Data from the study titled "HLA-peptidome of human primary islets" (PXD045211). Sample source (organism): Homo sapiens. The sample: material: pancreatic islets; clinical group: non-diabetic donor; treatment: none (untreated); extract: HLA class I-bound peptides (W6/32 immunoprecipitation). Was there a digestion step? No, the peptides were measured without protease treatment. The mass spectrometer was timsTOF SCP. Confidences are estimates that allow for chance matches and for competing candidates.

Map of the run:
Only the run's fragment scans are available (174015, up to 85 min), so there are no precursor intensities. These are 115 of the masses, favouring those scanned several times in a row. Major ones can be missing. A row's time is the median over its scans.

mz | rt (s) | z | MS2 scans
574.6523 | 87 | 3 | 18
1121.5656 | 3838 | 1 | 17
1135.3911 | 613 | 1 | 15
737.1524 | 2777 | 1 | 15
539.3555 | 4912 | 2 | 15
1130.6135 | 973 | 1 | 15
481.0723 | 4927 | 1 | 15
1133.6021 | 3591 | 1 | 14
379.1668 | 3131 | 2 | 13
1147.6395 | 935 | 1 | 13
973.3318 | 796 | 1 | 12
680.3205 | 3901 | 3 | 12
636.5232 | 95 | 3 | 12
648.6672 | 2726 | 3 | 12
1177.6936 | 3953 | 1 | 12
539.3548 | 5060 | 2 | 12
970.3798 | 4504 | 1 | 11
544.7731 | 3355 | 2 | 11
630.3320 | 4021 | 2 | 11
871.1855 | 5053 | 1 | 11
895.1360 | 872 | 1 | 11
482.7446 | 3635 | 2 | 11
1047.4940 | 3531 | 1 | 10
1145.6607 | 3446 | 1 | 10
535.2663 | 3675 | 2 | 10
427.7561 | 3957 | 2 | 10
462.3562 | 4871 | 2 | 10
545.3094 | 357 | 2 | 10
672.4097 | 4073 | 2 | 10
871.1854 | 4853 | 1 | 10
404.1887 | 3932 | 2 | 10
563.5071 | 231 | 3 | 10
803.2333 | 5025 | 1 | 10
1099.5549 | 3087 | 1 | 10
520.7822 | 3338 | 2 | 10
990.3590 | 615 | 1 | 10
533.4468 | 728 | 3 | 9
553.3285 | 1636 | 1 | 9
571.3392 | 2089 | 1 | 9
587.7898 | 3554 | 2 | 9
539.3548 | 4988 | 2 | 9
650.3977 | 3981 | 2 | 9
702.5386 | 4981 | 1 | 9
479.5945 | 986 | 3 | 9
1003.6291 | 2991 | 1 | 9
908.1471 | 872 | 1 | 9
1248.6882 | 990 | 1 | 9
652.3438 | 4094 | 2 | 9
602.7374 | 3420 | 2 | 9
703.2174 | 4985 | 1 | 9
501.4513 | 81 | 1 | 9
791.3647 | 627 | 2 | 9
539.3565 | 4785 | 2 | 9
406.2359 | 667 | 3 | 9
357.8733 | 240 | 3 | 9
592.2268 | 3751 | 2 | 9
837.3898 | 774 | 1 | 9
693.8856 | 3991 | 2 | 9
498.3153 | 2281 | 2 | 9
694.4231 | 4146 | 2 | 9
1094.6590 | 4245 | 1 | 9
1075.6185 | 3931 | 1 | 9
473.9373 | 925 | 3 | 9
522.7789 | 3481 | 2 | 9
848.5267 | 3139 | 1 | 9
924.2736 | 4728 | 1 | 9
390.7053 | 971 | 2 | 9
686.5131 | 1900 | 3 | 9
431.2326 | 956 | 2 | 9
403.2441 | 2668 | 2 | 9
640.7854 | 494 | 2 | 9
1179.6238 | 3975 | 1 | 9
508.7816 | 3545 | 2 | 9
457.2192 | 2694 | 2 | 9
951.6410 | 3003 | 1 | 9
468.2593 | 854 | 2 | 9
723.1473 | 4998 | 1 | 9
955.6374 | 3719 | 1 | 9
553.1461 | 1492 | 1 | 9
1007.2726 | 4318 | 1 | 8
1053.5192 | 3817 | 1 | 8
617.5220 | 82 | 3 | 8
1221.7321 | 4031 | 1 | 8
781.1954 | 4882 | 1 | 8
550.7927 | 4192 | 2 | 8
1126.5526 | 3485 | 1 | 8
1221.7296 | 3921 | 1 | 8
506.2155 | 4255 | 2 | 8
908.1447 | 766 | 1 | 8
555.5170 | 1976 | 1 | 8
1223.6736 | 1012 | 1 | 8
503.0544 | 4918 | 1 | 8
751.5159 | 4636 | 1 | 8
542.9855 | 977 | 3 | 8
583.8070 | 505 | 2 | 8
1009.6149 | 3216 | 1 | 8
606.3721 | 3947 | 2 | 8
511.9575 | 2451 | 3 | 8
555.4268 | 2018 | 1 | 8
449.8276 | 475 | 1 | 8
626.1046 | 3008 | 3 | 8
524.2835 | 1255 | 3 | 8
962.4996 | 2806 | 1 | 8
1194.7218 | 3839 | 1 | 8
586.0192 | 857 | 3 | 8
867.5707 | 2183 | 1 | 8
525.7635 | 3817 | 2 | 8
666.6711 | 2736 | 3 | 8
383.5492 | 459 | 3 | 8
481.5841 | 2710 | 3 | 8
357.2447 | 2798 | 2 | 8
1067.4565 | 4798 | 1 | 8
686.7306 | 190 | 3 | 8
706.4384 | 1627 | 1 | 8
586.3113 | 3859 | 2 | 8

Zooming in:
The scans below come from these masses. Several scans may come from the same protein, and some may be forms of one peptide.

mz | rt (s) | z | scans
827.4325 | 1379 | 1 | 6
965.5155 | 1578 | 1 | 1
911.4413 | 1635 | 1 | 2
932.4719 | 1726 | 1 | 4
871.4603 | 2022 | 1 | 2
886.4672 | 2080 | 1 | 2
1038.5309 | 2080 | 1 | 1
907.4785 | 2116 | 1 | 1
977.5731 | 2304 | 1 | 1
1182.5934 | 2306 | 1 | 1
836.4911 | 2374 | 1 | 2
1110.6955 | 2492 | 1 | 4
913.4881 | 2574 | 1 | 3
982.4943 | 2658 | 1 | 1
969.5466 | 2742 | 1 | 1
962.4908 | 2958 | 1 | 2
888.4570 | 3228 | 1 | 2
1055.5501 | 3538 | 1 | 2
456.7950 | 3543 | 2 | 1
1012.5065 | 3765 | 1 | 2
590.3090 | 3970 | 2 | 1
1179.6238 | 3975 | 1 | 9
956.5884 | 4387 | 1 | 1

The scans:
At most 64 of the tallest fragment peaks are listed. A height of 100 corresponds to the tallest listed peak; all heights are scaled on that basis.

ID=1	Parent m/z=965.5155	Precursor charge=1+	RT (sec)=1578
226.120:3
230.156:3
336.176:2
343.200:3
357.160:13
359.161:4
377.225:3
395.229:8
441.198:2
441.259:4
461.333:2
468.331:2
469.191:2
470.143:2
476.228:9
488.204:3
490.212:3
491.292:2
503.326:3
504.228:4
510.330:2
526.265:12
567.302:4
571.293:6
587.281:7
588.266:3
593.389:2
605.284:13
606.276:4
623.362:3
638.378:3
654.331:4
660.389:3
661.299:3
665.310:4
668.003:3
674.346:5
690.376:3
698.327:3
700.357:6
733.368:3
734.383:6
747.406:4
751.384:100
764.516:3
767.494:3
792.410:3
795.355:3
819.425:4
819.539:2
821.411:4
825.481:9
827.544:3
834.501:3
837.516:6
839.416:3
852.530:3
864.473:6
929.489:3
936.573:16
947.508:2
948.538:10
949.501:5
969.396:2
Annotation: 751.384 is y6, 357.160 is internal PQM, 605.284 is internal PQMFT, 526.265 is y4, 395.229 is y3, 700.357 is b6-H2O, 864.473 is y7, 571.293 is b5, 504.228 is internal PQMF, 819.425 is b7, 654.331 is y5, 733.368 is y6-H2O, 226.120 is internal PQ, 377.225 is y3-H2O, 947.508 is precursor-H2O
Assignment: TLPQMFTK
Estimated confidence: secure
Source protein: Protein transport protein Sec24A (SEC24A, O95486)

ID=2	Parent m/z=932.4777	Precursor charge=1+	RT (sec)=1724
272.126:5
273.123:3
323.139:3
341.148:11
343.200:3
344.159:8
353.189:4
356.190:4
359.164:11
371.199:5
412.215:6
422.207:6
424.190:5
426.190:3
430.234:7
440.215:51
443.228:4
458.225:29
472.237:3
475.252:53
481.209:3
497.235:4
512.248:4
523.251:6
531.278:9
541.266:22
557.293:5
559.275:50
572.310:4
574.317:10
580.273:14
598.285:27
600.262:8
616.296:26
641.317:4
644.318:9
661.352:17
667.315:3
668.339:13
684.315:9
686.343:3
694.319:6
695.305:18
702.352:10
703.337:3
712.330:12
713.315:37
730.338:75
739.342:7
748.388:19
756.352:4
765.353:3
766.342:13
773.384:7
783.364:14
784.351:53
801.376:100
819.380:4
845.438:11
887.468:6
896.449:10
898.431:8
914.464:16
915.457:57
Annotation: 801.376 is b9, 730.338 is b8, 784.351 is b9-NH3, 475.252 is y5, 440.215 is b5-H2O, 559.275 is b6, 713.315 is b8-NH3, 458.225 is b5, 598.285 is b7-H2O, 616.296 is b7, 541.266 is b6-H2O, 748.388 is y8, 661.352 is y7, 914.464 is precursor-H2O, 783.364 is b9-H2O, 712.330 is b8-H2O, 845.438 is y9, 574.317 is y6, 702.352 is a8, 531.278 is a6, 344.159 is internal TGNA, 773.384 is a9, 430.234 is a5, 557.293 is y6-NH3, 371.199 is internal PSSV, 272.126 is b3, 356.190 is y4-H2O, 472.237 is internal PSSVT, 273.123 is internal TGN
Assignment: SPSSVTGNAL
Estimated confidence: secure
Source protein: Telomeric repeat-binding factor 2-interacting protein 1 (TERF2IP, Q9NYB0)

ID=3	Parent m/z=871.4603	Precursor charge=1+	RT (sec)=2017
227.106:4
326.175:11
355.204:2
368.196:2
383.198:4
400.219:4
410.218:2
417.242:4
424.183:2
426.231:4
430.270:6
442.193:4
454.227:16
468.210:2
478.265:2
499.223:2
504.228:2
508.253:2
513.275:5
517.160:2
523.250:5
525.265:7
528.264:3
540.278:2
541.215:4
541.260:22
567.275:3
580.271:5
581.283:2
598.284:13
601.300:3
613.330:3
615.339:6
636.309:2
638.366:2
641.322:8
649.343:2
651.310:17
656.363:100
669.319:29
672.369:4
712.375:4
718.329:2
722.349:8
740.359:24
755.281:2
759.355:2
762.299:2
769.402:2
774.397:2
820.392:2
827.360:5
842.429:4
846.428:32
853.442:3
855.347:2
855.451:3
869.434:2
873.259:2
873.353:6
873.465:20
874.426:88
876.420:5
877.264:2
Annotation: 656.363 is y7, 669.319 is b7, 740.359 is b8, 541.260 is b5, 651.310 is b7-H2O, 454.227 is internal QPEV, 598.284 is b6, 326.175 is internal PEV, 722.349 is b8-H2O, 641.322 is a7, 525.265 is internal PEVGAA, 430.270 is y5, 523.250 is b5-H2O, 580.271 is b6-H2O, 513.275 is a5, 227.106 is internal PE, 383.198 is internal PEVG, 442.193 is b4, 853.442 is precursor-H2O, 424.183 is b4-H2O, 581.283 is b6-H2O iso1
Assignment: SQPEVGAAI
Estimated confidence: secure
Source protein: Telomeric repeat-binding factor 2-interacting protein 1 (TERF2IP, Q9NYB0)

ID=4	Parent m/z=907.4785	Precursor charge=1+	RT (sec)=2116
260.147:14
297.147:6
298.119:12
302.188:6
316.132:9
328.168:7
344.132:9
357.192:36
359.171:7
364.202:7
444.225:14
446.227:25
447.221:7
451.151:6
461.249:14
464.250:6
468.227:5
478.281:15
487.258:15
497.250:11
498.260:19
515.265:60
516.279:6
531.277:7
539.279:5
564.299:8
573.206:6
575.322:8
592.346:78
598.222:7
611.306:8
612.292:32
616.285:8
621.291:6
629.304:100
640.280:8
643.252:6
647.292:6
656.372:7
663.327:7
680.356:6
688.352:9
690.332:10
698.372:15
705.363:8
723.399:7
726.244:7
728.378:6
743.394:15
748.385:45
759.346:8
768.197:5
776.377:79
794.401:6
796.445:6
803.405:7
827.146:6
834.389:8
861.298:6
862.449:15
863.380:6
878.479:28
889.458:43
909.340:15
Annotation: 629.304 is b6, 776.377 is b7, 592.346 is y5, 515.265 is b5, 748.385 is a7, 889.458 is precursor-H2O, 357.192 is internal PMK, 260.147 is internal MK, 461.249 is internal KANF, 444.225 is b4, 497.250 is b5-H2O, 316.132 is b3, 759.346 is b7-NH3, 575.322 is y5-NH3, 803.405 is y7-NH3, 447.221 is y4-NH3, 464.250 is y4
Assignment: SPMKANFL
Estimated confidence: secure
Source protein: Protein transport protein Sec24A (SEC24A, O95486)

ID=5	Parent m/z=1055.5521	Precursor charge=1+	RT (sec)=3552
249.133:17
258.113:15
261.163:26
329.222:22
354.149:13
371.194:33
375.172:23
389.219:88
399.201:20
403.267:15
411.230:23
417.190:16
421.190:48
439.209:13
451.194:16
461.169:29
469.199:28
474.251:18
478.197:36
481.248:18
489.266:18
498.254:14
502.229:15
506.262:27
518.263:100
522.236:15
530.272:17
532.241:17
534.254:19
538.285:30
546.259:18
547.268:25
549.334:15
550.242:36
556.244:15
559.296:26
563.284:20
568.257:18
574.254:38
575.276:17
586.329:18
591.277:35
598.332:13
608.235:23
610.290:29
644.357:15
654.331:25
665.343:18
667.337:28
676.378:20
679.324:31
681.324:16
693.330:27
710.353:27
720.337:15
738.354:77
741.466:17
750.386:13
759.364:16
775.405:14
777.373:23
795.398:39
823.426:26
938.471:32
Annotation: 518.263 is b4, 389.219 is b3, 738.354 is b6, 795.398 is y7, 478.197 is internal QEYG, 371.194 is internal LQE, 938.471 is b8, 538.285 is y5, 667.337 is y6, 710.353 is a6, 261.163 is b2, 777.373 is y7-H2O, 534.254 is internal LQEY, 681.324 is b5, 720.337 is b6-H2O
Assignment: FLQEYGLSV
Estimated confidence: secure
Source protein: NEDD8-activating enzyme E1 regulatory subunit (NAE1, Q13564)

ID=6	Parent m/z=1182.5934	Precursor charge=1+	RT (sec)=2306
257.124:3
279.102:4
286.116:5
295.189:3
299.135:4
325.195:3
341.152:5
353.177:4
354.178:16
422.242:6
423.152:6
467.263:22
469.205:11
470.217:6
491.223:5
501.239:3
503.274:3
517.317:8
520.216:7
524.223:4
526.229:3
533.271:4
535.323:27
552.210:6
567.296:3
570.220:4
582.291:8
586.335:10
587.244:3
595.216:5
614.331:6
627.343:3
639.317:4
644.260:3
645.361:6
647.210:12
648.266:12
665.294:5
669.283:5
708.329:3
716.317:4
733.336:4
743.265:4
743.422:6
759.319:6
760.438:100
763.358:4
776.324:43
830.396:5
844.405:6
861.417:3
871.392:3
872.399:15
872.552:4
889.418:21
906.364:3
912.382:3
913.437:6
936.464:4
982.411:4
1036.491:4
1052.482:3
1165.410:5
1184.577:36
Annotation: 760.438 is y6, 776.324 is b7, 535.323 is y4, 467.263 is internal PQQI, 889.418 is b8, 354.178 is internal PQQ, 872.399 is b8-NH3, 648.266 is b6, 469.205 is internal DPQQ, 517.317 is y4-H2O, 520.216 is b5, 759.319 is b7-NH3, 423.152 is b4, 614.331 is internal PQQIF, 743.422 is y6-NH3, 341.152 is internal DPQ, 279.102 is internal YD, 1036.491 is b9, 871.392 is b8-H2O, 861.417 is a8, 257.124 is internal QQ
Assignment: GSYDPQQIFK
Estimated confidence: secure
Source protein: E3 ubiquitin-protein ligase TRAF7 (TRAF7, Q6Q0C0)

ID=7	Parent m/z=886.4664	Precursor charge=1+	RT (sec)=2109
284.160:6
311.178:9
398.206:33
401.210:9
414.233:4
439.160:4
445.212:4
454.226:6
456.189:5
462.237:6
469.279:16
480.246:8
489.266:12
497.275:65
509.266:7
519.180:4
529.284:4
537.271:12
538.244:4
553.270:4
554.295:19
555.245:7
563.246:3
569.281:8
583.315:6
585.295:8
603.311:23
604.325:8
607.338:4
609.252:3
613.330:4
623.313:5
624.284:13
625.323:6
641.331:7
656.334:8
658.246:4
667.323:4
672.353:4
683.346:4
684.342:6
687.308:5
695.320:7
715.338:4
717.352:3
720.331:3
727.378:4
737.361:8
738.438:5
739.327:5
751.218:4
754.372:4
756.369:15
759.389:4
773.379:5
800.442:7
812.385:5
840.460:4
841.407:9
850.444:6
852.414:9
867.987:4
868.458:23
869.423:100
Annotation: 869.423 is precursor-NH3, 497.275 is b5, 398.206 is b4, 868.458 is precursor-H2O, 603.311 is y6, 554.295 is b6, 469.279 is a5, 489.266 is y5, 537.271 is b6-NH3, 311.178 is internal PVN, 737.361 is b8-H2O, 585.295 is y6-H2O, 480.246 is b5-NH3, 641.331 is b7, 284.160 is b3, 623.313 is b7-H2O, 613.330 is a7
Assignment: SPVNVGSNL
Estimated confidence: secure
Source protein: Zinc finger protein 827 (ZNF827, Q17R98)

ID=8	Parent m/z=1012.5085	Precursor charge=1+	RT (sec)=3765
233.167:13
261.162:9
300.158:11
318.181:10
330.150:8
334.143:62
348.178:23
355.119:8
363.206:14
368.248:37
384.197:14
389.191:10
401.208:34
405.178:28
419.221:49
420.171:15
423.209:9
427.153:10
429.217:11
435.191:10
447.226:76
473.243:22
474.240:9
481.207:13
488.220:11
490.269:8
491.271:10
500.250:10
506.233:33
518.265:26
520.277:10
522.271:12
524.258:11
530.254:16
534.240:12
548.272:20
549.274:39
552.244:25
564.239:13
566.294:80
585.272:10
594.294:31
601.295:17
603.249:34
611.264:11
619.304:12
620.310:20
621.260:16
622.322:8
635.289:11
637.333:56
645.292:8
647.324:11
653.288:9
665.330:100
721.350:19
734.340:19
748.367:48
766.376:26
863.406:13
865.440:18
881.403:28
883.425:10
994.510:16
Annotation: 665.330 is b6, 566.294 is y5, 447.226 is b4, 334.143 is internal GEF, 637.333 is a6, 419.221 is y4, 748.367 is b7-H2O, 401.208 is y4-H2O, 594.294 is b5, 881.403 is b8, 405.178 is internal GEFA, 766.376 is b7, 348.178 is y3, 548.272 is y5-H2O, 734.340 is y7-H2O, 865.440 is y8, 994.510 is precursor-H2O, 863.406 is b8-H2O, 233.167 is a2, 429.217 is b4-H2O, 647.324 is b6-H2O, 300.158 is internal LGE, 318.181 is b3, 435.191 is internal FATD, 261.162 is b2
Assignment: FLGEFATDI
Estimated confidence: secure
Source protein: Epithelial splicing regulatory protein 1 (ESRP1, Q6NXG1)

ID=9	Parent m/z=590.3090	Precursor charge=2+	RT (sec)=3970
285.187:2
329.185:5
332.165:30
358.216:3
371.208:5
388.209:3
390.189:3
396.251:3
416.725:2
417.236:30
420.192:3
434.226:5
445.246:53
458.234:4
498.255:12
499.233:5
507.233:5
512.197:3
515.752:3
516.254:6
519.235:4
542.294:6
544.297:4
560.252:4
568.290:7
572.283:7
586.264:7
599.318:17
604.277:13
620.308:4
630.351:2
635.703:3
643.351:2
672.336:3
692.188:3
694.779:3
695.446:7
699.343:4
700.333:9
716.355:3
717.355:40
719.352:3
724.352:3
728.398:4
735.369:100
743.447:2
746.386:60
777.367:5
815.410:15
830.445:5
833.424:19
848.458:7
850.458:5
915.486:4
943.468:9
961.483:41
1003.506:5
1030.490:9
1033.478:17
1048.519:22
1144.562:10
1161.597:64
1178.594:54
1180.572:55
Annotation: 735.369 is y7, 746.386 is b7, 445.246 is b4, 961.483 is b9, 717.355 is y7-H2O, 332.165 is b3, 1048.519 is b10, 833.424 is b8, 599.318 is b6, 815.410 is b8-H2O, 604.277 is internal PGFSQS, 943.468 is b9-H2O, 1030.490 is b10-H2O, 848.458 is y8, 542.294 is b5, 434.226 is y4, 830.445 is y8-H2O, 329.185 is y3-H2O, 728.398 is b7-H2O, 620.308 is y6-H2O, 358.216 is internal PFL, 420.192 is internal GFSQ
Assignment: SPFLPGFSQSL
Estimated confidence: secure
Source protein: DNA damage-inducible transcript 4 protein (DDIT4, Q9NX09)

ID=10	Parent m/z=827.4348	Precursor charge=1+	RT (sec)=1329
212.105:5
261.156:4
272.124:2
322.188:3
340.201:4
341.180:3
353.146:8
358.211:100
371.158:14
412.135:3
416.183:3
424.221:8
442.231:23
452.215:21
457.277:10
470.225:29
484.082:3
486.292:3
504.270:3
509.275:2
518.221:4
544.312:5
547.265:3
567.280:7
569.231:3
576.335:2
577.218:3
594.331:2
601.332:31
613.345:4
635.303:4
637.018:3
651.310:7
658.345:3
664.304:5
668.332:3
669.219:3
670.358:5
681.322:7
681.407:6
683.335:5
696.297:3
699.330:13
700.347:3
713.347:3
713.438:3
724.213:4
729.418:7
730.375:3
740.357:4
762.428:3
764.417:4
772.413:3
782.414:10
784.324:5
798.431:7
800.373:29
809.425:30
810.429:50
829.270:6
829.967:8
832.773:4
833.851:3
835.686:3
Annotation: 358.211 is y3, 601.332 is y6, 809.425 is precursor-H2O, 470.225 is b5, 442.231 is a5, 452.215 is b5-H2O, 371.158 is b4, 457.277 is y4, 353.146 is b4-H2O, 681.322 is b7, 567.280 is b6, 212.105 is internal PN, 664.304 is b7-NH3, 544.312 is y5, 340.201 is y3-H2O, 261.156 is y2, 341.180 is internal GSVP, 713.347 is y7-NH3, 730.375 is y7
Assignment: PEGSVPNK
Estimated confidence: secure
Source protein: Ras GTPase-activating protein-binding protein 2 (G3BP2, Q9UN86)

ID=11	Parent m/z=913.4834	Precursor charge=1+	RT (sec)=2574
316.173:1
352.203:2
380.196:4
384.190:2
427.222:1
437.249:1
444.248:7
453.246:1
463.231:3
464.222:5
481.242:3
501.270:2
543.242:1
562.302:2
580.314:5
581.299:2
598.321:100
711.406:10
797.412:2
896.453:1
Annotation: 598.321 is y6, 711.406 is y7, 444.248 is y4, 580.314 is y6-H2O, 380.196 is internal PGPQ, 481.242 is internal PGPQT, 581.299 is y6-NH3, 501.270 is y5, 384.190 is internal GPQT, 316.173 is b3, 896.453 is precursor-NH3, 427.222 is y4-NH3
Assignment: AMIPGPQTV
Estimated confidence: secure
Source protein: Band 4.1-like protein 1 (EPB41L1, Q9H4G0)

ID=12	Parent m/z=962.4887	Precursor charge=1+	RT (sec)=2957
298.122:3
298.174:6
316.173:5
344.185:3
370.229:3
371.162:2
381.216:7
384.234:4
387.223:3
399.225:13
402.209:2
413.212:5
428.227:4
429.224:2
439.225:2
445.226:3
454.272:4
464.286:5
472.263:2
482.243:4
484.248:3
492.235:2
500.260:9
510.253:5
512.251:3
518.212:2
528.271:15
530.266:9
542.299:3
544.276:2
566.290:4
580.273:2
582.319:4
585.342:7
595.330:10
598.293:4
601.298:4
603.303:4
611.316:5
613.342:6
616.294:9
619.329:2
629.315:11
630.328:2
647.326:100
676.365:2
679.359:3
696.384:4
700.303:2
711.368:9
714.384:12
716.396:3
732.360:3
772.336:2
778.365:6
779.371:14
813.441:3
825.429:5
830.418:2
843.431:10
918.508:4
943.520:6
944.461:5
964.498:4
Annotation: 647.326 is y6, 528.271 is internal PSLTE, 399.225 is internal PSLT, 714.384 is b7, 629.315 is y6-H2O, 843.431 is b8, 595.330 is b6-H2O, 500.260 is b5, 585.342 is a6, 778.365 is y7, 613.342 is b6, 298.174 is internal PSL, 944.461 is precursor-H2O, 413.212 is b4, 316.173 is b3, 825.429 is b8-H2O, 482.243 is b5-H2O, 696.384 is b7-H2O, 445.226 is y4-H2O, 344.185 is internal LTE, 429.224 is internal LMPS, 630.328 is y6-H2O iso1, 472.263 is a5
Assignment: ALMPSLTET
Estimated confidence: secure
Source protein: Amyloid-beta precursor protein (APP, P05067)

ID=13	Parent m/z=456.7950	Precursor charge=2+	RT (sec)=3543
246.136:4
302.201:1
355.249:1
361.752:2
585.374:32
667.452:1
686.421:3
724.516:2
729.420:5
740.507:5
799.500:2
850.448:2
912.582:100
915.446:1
Annotation: 912.582 is precursor, 585.374 is b5, 686.421 is y6, 799.500 is y7
Assignment: LLTEKPIV
Estimated confidence: uncertain
Next best: LLQRRQV [uncertain]; LLELVVLN [outside chance]
More than one peptide fits the precursor and some of the fragments.
Source protein: Cytochrome P450 3A7 (CYP3A7, P24462), if the peptide is right

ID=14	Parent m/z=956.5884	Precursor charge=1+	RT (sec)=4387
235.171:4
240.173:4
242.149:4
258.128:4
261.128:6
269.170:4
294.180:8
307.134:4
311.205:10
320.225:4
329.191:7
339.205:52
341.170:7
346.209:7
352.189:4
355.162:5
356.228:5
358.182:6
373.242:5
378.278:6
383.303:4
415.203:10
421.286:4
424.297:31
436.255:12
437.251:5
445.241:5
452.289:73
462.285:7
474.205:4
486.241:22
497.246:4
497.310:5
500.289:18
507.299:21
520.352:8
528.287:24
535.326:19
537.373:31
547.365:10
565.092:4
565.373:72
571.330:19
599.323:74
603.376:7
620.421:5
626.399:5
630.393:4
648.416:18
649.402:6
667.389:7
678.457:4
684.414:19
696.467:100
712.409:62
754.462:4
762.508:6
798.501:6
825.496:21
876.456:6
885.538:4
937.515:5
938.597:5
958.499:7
Annotation: 696.467 is y7, 599.323 is b6, 452.289 is internal PGLAL, 565.373 is internal PGLALL, 712.409 is b7, 339.205 is internal PGLA, 528.287 is b5, 825.496 is b8, 571.330 is a6, 535.326 is b6-CH4SO, 684.414 is a7, 648.416 is b7-CH4SO, 500.289 is a5, 415.203 is b4, 294.180 is b3-CH4SO, 261.128 is b2, 358.182 is b3, 242.149 is internal GLA
Assignment: M[Oxidation]LPGLALLL
Estimated confidence: secure
Source protein: Amyloid-beta precursor protein (APP, P05067)

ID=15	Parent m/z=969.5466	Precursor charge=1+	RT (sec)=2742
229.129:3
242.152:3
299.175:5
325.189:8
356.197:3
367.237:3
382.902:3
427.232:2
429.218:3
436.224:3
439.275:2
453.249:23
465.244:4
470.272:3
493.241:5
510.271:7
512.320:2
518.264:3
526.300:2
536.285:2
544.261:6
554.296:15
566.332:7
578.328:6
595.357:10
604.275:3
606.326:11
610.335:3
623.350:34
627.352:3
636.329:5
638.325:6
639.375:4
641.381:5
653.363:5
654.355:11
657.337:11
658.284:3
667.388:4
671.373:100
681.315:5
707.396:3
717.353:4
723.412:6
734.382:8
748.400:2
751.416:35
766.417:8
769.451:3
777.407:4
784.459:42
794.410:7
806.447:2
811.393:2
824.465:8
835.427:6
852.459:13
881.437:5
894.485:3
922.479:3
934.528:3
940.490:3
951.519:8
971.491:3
Annotation: 671.373 is y6, 784.459 is y7, 751.416 is b7, 623.350 is b6, 453.249 is internal QLPN, 554.296 is internal PNLQT, 852.459 is b8, 606.326 is b6-NH3, 654.355 is y6-NH3, 595.357 is a6, 951.519 is precursor-H2O, 325.189 is internal LPN, 824.465 is a8, 734.382 is b7-NH3, 510.271 is b5, 835.427 is b8-NH3, 723.412 is a7, 493.241 is b5-NH3, 653.363 is y6-H2O, 299.175 is b3, 356.197 is internal NLQ, 242.152 is internal QL, 894.485 is y8-H2O
Assignment: GQLPNLQTV
Estimated confidence: secure
Source protein: Transcription factor Sp3 (SP3, Q02447)

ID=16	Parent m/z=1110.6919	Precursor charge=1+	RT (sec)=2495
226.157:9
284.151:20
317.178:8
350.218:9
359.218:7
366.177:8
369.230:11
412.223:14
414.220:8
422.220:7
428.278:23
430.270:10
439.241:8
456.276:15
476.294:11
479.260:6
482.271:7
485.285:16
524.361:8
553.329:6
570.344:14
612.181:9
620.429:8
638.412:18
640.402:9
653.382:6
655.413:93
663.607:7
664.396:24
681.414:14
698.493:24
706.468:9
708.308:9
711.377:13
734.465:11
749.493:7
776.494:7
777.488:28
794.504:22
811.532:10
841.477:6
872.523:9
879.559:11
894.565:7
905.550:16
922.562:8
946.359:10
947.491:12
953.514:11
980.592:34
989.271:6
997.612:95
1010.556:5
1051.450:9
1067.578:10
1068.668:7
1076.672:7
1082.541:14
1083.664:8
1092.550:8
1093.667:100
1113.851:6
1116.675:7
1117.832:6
Annotation: 1093.667 is precursor-NH3, 655.413 is y6, 777.488 is b6-NH3, 664.396 is b5-NH3, 428.278 is a3, 794.504 is b6, 638.412 is y6-NH3, 905.550 is b7-NH3, 456.276 is b3, 681.414 is b5, 430.270 is y4, 226.157 is internal PK, 922.562 is b7, 317.178 is y3, 776.494 is b6-H2O, 894.565 is a7, 841.477 is y7, 553.329 is b4
Assignment: RLWPKIQGL
Estimated confidence: secure
Source protein: DNA damage-inducible transcript 4 protein (DDIT4, Q9NX09)

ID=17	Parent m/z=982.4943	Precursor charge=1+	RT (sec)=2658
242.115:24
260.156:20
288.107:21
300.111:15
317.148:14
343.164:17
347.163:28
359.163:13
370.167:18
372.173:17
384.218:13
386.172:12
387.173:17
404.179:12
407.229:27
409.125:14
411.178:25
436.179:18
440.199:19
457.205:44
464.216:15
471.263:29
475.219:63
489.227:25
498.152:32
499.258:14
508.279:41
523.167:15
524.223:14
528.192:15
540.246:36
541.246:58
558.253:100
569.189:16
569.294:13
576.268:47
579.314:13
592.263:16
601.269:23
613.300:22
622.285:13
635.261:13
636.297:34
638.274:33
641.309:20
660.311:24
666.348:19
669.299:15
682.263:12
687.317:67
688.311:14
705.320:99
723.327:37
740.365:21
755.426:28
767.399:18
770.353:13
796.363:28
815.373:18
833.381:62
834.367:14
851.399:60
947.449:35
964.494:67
Annotation: 558.253 is b6-H2O, 705.320 is b7-H2O, 964.494 is precursor-H2O, 475.219 is b5, 833.381 is b8-H2O, 851.399 is b8, 576.268 is b6, 457.205 is b5-H2O, 508.279 is y4, 723.327 is b7, 407.229 is y3, 260.156 is y2, 666.348 is y6, 767.399 is y7, 834.367 is b8-NH3, 317.148 is b3, 579.314 is y5, 386.172 is b4-H2O, 404.179 is b4
Assignment: SQTSATFQL
Estimated confidence: secure
Source protein: NEDD8-activating enzyme E1 regulatory subunit (NAE1, Q13564)

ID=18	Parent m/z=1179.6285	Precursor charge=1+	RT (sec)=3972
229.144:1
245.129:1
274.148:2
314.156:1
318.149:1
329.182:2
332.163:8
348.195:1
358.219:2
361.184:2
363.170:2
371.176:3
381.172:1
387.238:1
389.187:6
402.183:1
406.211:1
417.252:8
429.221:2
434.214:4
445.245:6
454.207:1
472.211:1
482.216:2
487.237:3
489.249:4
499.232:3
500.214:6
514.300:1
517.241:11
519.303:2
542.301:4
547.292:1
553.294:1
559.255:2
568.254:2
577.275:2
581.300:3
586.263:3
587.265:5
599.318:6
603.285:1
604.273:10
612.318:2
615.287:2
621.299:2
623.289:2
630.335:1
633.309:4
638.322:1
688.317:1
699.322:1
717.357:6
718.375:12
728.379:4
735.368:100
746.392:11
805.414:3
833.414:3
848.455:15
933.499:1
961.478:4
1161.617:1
Same neutral mass as scan 9, in a different charge state and at about the same time. The peaks in common include scan 9's b4, b5, b6, b7, b8, b9, y7 and y8.
Annotation: 735.368 is y7, 848.455 is y8, 517.241 is internal PGFSQ, 746.392 is b7, 604.273 is internal PGFSQS, 332.163 is b3, 417.252 is a4, 445.245 is b4, 389.187 is internal PGFS, 717.357 is y7-H2O, 599.318 is b6, 542.301 is b5, 434.214 is y4, 728.379 is b7-H2O, 961.478 is b9, 581.300 is y5, 833.414 is b8, 363.170 is internal FSQ, 621.299 is y6-NH3, 329.182 is y3-H2O, 358.219 is internal PFL, 514.300 is a5, 245.129 is internal PF, 638.322 is y6, 1161.617 is precursor-H2O
Assignment: SPFLPGFSQSL
Estimated confidence: secure
Source protein: DNA damage-inducible transcript 4 protein (DDIT4, Q9NX09)

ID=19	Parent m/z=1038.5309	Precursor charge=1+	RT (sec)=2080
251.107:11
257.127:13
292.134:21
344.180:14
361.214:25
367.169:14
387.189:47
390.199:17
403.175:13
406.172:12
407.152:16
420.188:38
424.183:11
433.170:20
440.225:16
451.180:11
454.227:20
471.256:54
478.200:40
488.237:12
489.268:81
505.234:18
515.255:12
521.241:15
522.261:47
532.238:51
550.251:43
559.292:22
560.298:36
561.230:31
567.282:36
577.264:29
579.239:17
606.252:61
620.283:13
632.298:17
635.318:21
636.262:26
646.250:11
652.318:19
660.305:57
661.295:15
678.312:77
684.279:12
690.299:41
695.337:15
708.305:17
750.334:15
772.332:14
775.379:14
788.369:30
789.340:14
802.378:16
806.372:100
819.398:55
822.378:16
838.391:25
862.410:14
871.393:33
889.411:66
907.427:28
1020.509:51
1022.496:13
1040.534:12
Annotation: 806.372 is b7, 489.268 is y4, 678.312 is b6, 889.411 is b8-H2O, 660.305 is b6-H2O, 471.256 is y4-H2O, 532.238 is b5-H2O, 1020.509 is precursor-H2O, 387.189 is b4, 522.261 is a5, 550.251 is b5, 478.200 is internal ADYQ, 420.188 is internal YQQ, 788.369 is b7-H2O, 907.427 is b8, 838.391 is y7, 361.214 is y3, 292.134 is internal YQ, 635.318 is y5-NH3, 652.318 is y5, 407.152 is internal DYQ, 750.334 is y6-NH3, 661.295 is b6-NH3, 521.241 is internal YQQT, 789.340 is b7-NH3, 257.127 is internal QQ
Assignment: TVADYQQTI
Estimated confidence: probable
Next best: SLWYQQTL [outside chance]
More than one peptide fits the precursor and some of the fragments.
Source protein: Dynactin subunit 1 (DCTN1, Q14203)

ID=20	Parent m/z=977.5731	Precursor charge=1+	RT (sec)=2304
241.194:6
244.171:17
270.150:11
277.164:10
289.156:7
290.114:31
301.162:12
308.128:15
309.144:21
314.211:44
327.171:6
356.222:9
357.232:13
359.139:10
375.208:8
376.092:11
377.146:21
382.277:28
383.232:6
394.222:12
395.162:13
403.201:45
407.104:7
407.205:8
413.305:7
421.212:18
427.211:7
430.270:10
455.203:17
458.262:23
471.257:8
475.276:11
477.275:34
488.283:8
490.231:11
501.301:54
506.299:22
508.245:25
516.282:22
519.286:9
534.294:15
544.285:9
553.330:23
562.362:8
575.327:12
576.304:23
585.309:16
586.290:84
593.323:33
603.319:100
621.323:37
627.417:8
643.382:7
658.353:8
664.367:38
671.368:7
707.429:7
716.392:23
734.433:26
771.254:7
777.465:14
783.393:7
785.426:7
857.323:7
Annotation: 603.319 is b6-H2O, 501.301 is y5, 314.211 is b3, 664.367 is y6, 621.323 is b6, 477.275 is b4, 290.114 is internal YGS-H2O, 734.433 is b7, 716.392 is b7-H2O, 516.282 is b5-H2O, 506.299 is a5, 421.212 is internal LYGS, 244.171 is y2, 308.128 is internal YGS, 534.294 is b5, 777.465 is y7
Assignment: SLLYGSIPK
Estimated confidence: secure
Source protein: Tricarboxylate transport protein, mitochondrial (SLC25A1, P53007)

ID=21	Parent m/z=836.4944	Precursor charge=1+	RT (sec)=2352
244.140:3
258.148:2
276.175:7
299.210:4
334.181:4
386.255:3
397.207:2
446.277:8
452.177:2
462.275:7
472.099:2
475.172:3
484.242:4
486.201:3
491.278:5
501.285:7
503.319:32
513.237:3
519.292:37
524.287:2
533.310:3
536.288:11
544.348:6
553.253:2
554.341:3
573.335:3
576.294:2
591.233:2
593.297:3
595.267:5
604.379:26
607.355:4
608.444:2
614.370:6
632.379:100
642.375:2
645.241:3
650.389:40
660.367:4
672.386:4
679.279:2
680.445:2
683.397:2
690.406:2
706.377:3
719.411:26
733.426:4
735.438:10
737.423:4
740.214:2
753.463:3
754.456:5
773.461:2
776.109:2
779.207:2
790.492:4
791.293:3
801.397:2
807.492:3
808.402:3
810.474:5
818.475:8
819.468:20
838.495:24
Annotation: 632.379 is b6, 650.389 is y6, 519.292 is b5, 503.319 is y5, 719.411 is b7, 604.379 is a6, 819.468 is precursor-NH3, 446.277 is internal FKGI, 818.475 is precursor-H2O, 276.175 is internal FK, 501.285 is b5-H2O, 462.275 is b4, 614.370 is b6-H2O, 299.210 is internal KGI, 334.181 is b3, 258.148 is internal GIS
Assignment: SVFKGISV
Estimated confidence: secure
Source protein: HEAT repeat-containing protein 1 (HEATR1, Q9H583)

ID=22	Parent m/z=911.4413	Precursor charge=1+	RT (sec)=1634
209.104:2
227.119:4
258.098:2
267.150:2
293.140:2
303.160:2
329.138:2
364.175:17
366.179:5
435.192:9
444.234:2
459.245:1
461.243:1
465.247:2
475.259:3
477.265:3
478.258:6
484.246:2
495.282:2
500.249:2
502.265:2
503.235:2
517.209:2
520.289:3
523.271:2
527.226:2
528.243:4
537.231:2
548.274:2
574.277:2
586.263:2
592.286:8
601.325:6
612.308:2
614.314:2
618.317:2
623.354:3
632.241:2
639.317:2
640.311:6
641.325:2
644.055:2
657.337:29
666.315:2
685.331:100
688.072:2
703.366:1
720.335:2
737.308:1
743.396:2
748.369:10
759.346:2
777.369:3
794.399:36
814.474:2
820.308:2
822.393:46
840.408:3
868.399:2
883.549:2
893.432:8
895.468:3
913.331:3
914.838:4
Annotation: 685.331 is b6, 822.393 is b7, 794.399 is a7, 657.337 is a6, 364.175 is y3, 748.369 is y7, 435.192 is b4, 893.432 is precursor-H2O, 592.286 is y5, 366.179 is internal DLH, 227.119 is y2, 477.265 is y4, 548.274 is b5, 503.235 is internal DLHH, 209.104 is y2-H2O, 465.247 is internal VDLH, 574.277 is y5-H2O, 459.245 is y4-H2O
Assignment: YGVDLHHA
Estimated confidence: secure
Source protein: Band 4.1-like protein 1 (EPB41L1, Q9H4G0) (or a close relative)

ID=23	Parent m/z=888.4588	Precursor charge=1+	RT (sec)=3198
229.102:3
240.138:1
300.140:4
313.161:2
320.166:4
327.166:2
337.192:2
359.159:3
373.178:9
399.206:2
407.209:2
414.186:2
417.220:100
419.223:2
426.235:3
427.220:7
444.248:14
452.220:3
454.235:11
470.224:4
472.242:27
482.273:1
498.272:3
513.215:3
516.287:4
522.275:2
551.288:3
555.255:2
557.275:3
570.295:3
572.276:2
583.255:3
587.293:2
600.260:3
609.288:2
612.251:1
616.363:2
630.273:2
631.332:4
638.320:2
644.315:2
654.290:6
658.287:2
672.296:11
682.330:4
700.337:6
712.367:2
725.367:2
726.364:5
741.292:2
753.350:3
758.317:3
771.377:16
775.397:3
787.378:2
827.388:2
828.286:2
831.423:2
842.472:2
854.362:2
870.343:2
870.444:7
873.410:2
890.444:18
Annotation: 417.220 is y4, 472.242 is b5, 771.377 is b8, 444.248 is a5, 454.235 is b5-H2O, 373.178 is b4, 870.444 is precursor-H2O, 700.337 is b7, 320.166 is y3, 682.330 is b7-H2O, 516.287 is y5, 300.140 is internal PMA, 229.102 is internal PM, 551.288 is b6-H2O, 399.206 is y4-H2O, 831.423 is y8
Assignment: GSLDVPMAV
Estimated confidence: secure
Source protein: GRB10-interacting GYF protein 1 (GIGYF1, O75420)

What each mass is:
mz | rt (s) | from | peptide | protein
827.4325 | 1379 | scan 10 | PEGSVPNK | G3BP2
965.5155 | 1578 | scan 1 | TLPQMFTK | SEC24A
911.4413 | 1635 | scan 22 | YGVDLHHA | EPB41L1 (or a close relative)
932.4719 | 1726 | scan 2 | SPSSVTGNAL | TERF2IP
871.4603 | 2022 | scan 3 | SQPEVGAAI | TERF2IP
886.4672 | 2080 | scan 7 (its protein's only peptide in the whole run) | SPVNVGSNL | ZNF827 (rests on one peptide)
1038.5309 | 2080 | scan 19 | TVADYQQTI | DCTN1
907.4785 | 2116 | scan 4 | SPMKANFL | SEC24A
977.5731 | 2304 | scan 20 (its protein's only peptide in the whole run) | SLLYGSIPK | SLC25A1 (rests on one peptide)
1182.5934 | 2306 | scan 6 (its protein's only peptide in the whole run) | GSYDPQQIFK | TRAF7 (rests on one peptide)
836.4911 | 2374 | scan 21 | SVFKGISV | HEATR1
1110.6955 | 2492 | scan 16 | RLWPKIQGL | DDIT4
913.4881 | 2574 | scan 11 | AMIPGPQTV | EPB41L1
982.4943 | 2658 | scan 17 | SQTSATFQL | NAE1
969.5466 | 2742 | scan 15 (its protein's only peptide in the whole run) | GQLPNLQTV | SP3 (rests on one peptide)
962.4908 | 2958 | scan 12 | ALMPSLTET | APP
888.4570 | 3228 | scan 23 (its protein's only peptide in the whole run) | GSLDVPMAV | GIGYF1 (rests on one peptide)
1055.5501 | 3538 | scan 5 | FLQEYGLSV | NAE1
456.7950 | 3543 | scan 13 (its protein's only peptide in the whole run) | LLTEKPIV (only a guess) | CYP3A7, if the peptide is right (rests on one peptide)
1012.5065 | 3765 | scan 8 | FLGEFATDI | ESRP1
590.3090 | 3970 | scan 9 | SPFLPGFSQSL | DDIT4
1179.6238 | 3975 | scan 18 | SPFLPGFSQSL | DDIT4
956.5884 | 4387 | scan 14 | M[Oxidation]LPGLALLL | APP

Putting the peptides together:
- Scans 1 and 4: 2 peptides of Protein transport protein Sec24A (SEC24A, O95486). These scans cover residues 601-608 and 1059-1066 of its 1093 residues.
- Scans 2 and 3: 2 peptides of Telomeric repeat-binding factor 2-interacting protein 1 (TERF2IP, Q9NYB0). These scans cover residues 154-163 and 307-315 of its 399 residues.
- Scans 5 and 17: 2 peptides of NEDD8-activating enzyme E1 regulatory subunit (NAE1, Q13564). These scans cover residues 464-472 and 526-534 of its 534 residues.
- Scans 9, 16 and 18: 2 peptides of DNA damage-inducible transcript 4 protein (DDIT4, Q9NX09). These scans cover residues 184-192 and 198-208 of its 232 residues.
- Scans 11 and 22: 2 peptides of Band 4.1-like protein 1 (EPB41L1, Q9H4G0). These scans cover residues 283-290 and 768-776 of its 881 residues. 1 of the peptides could also come from a close relative.
- Scans 12 and 14: 2 peptides of Amyloid-beta precursor protein (APP, P05067). These scans cover residues 1-9 and 592-600 of its 770 residues.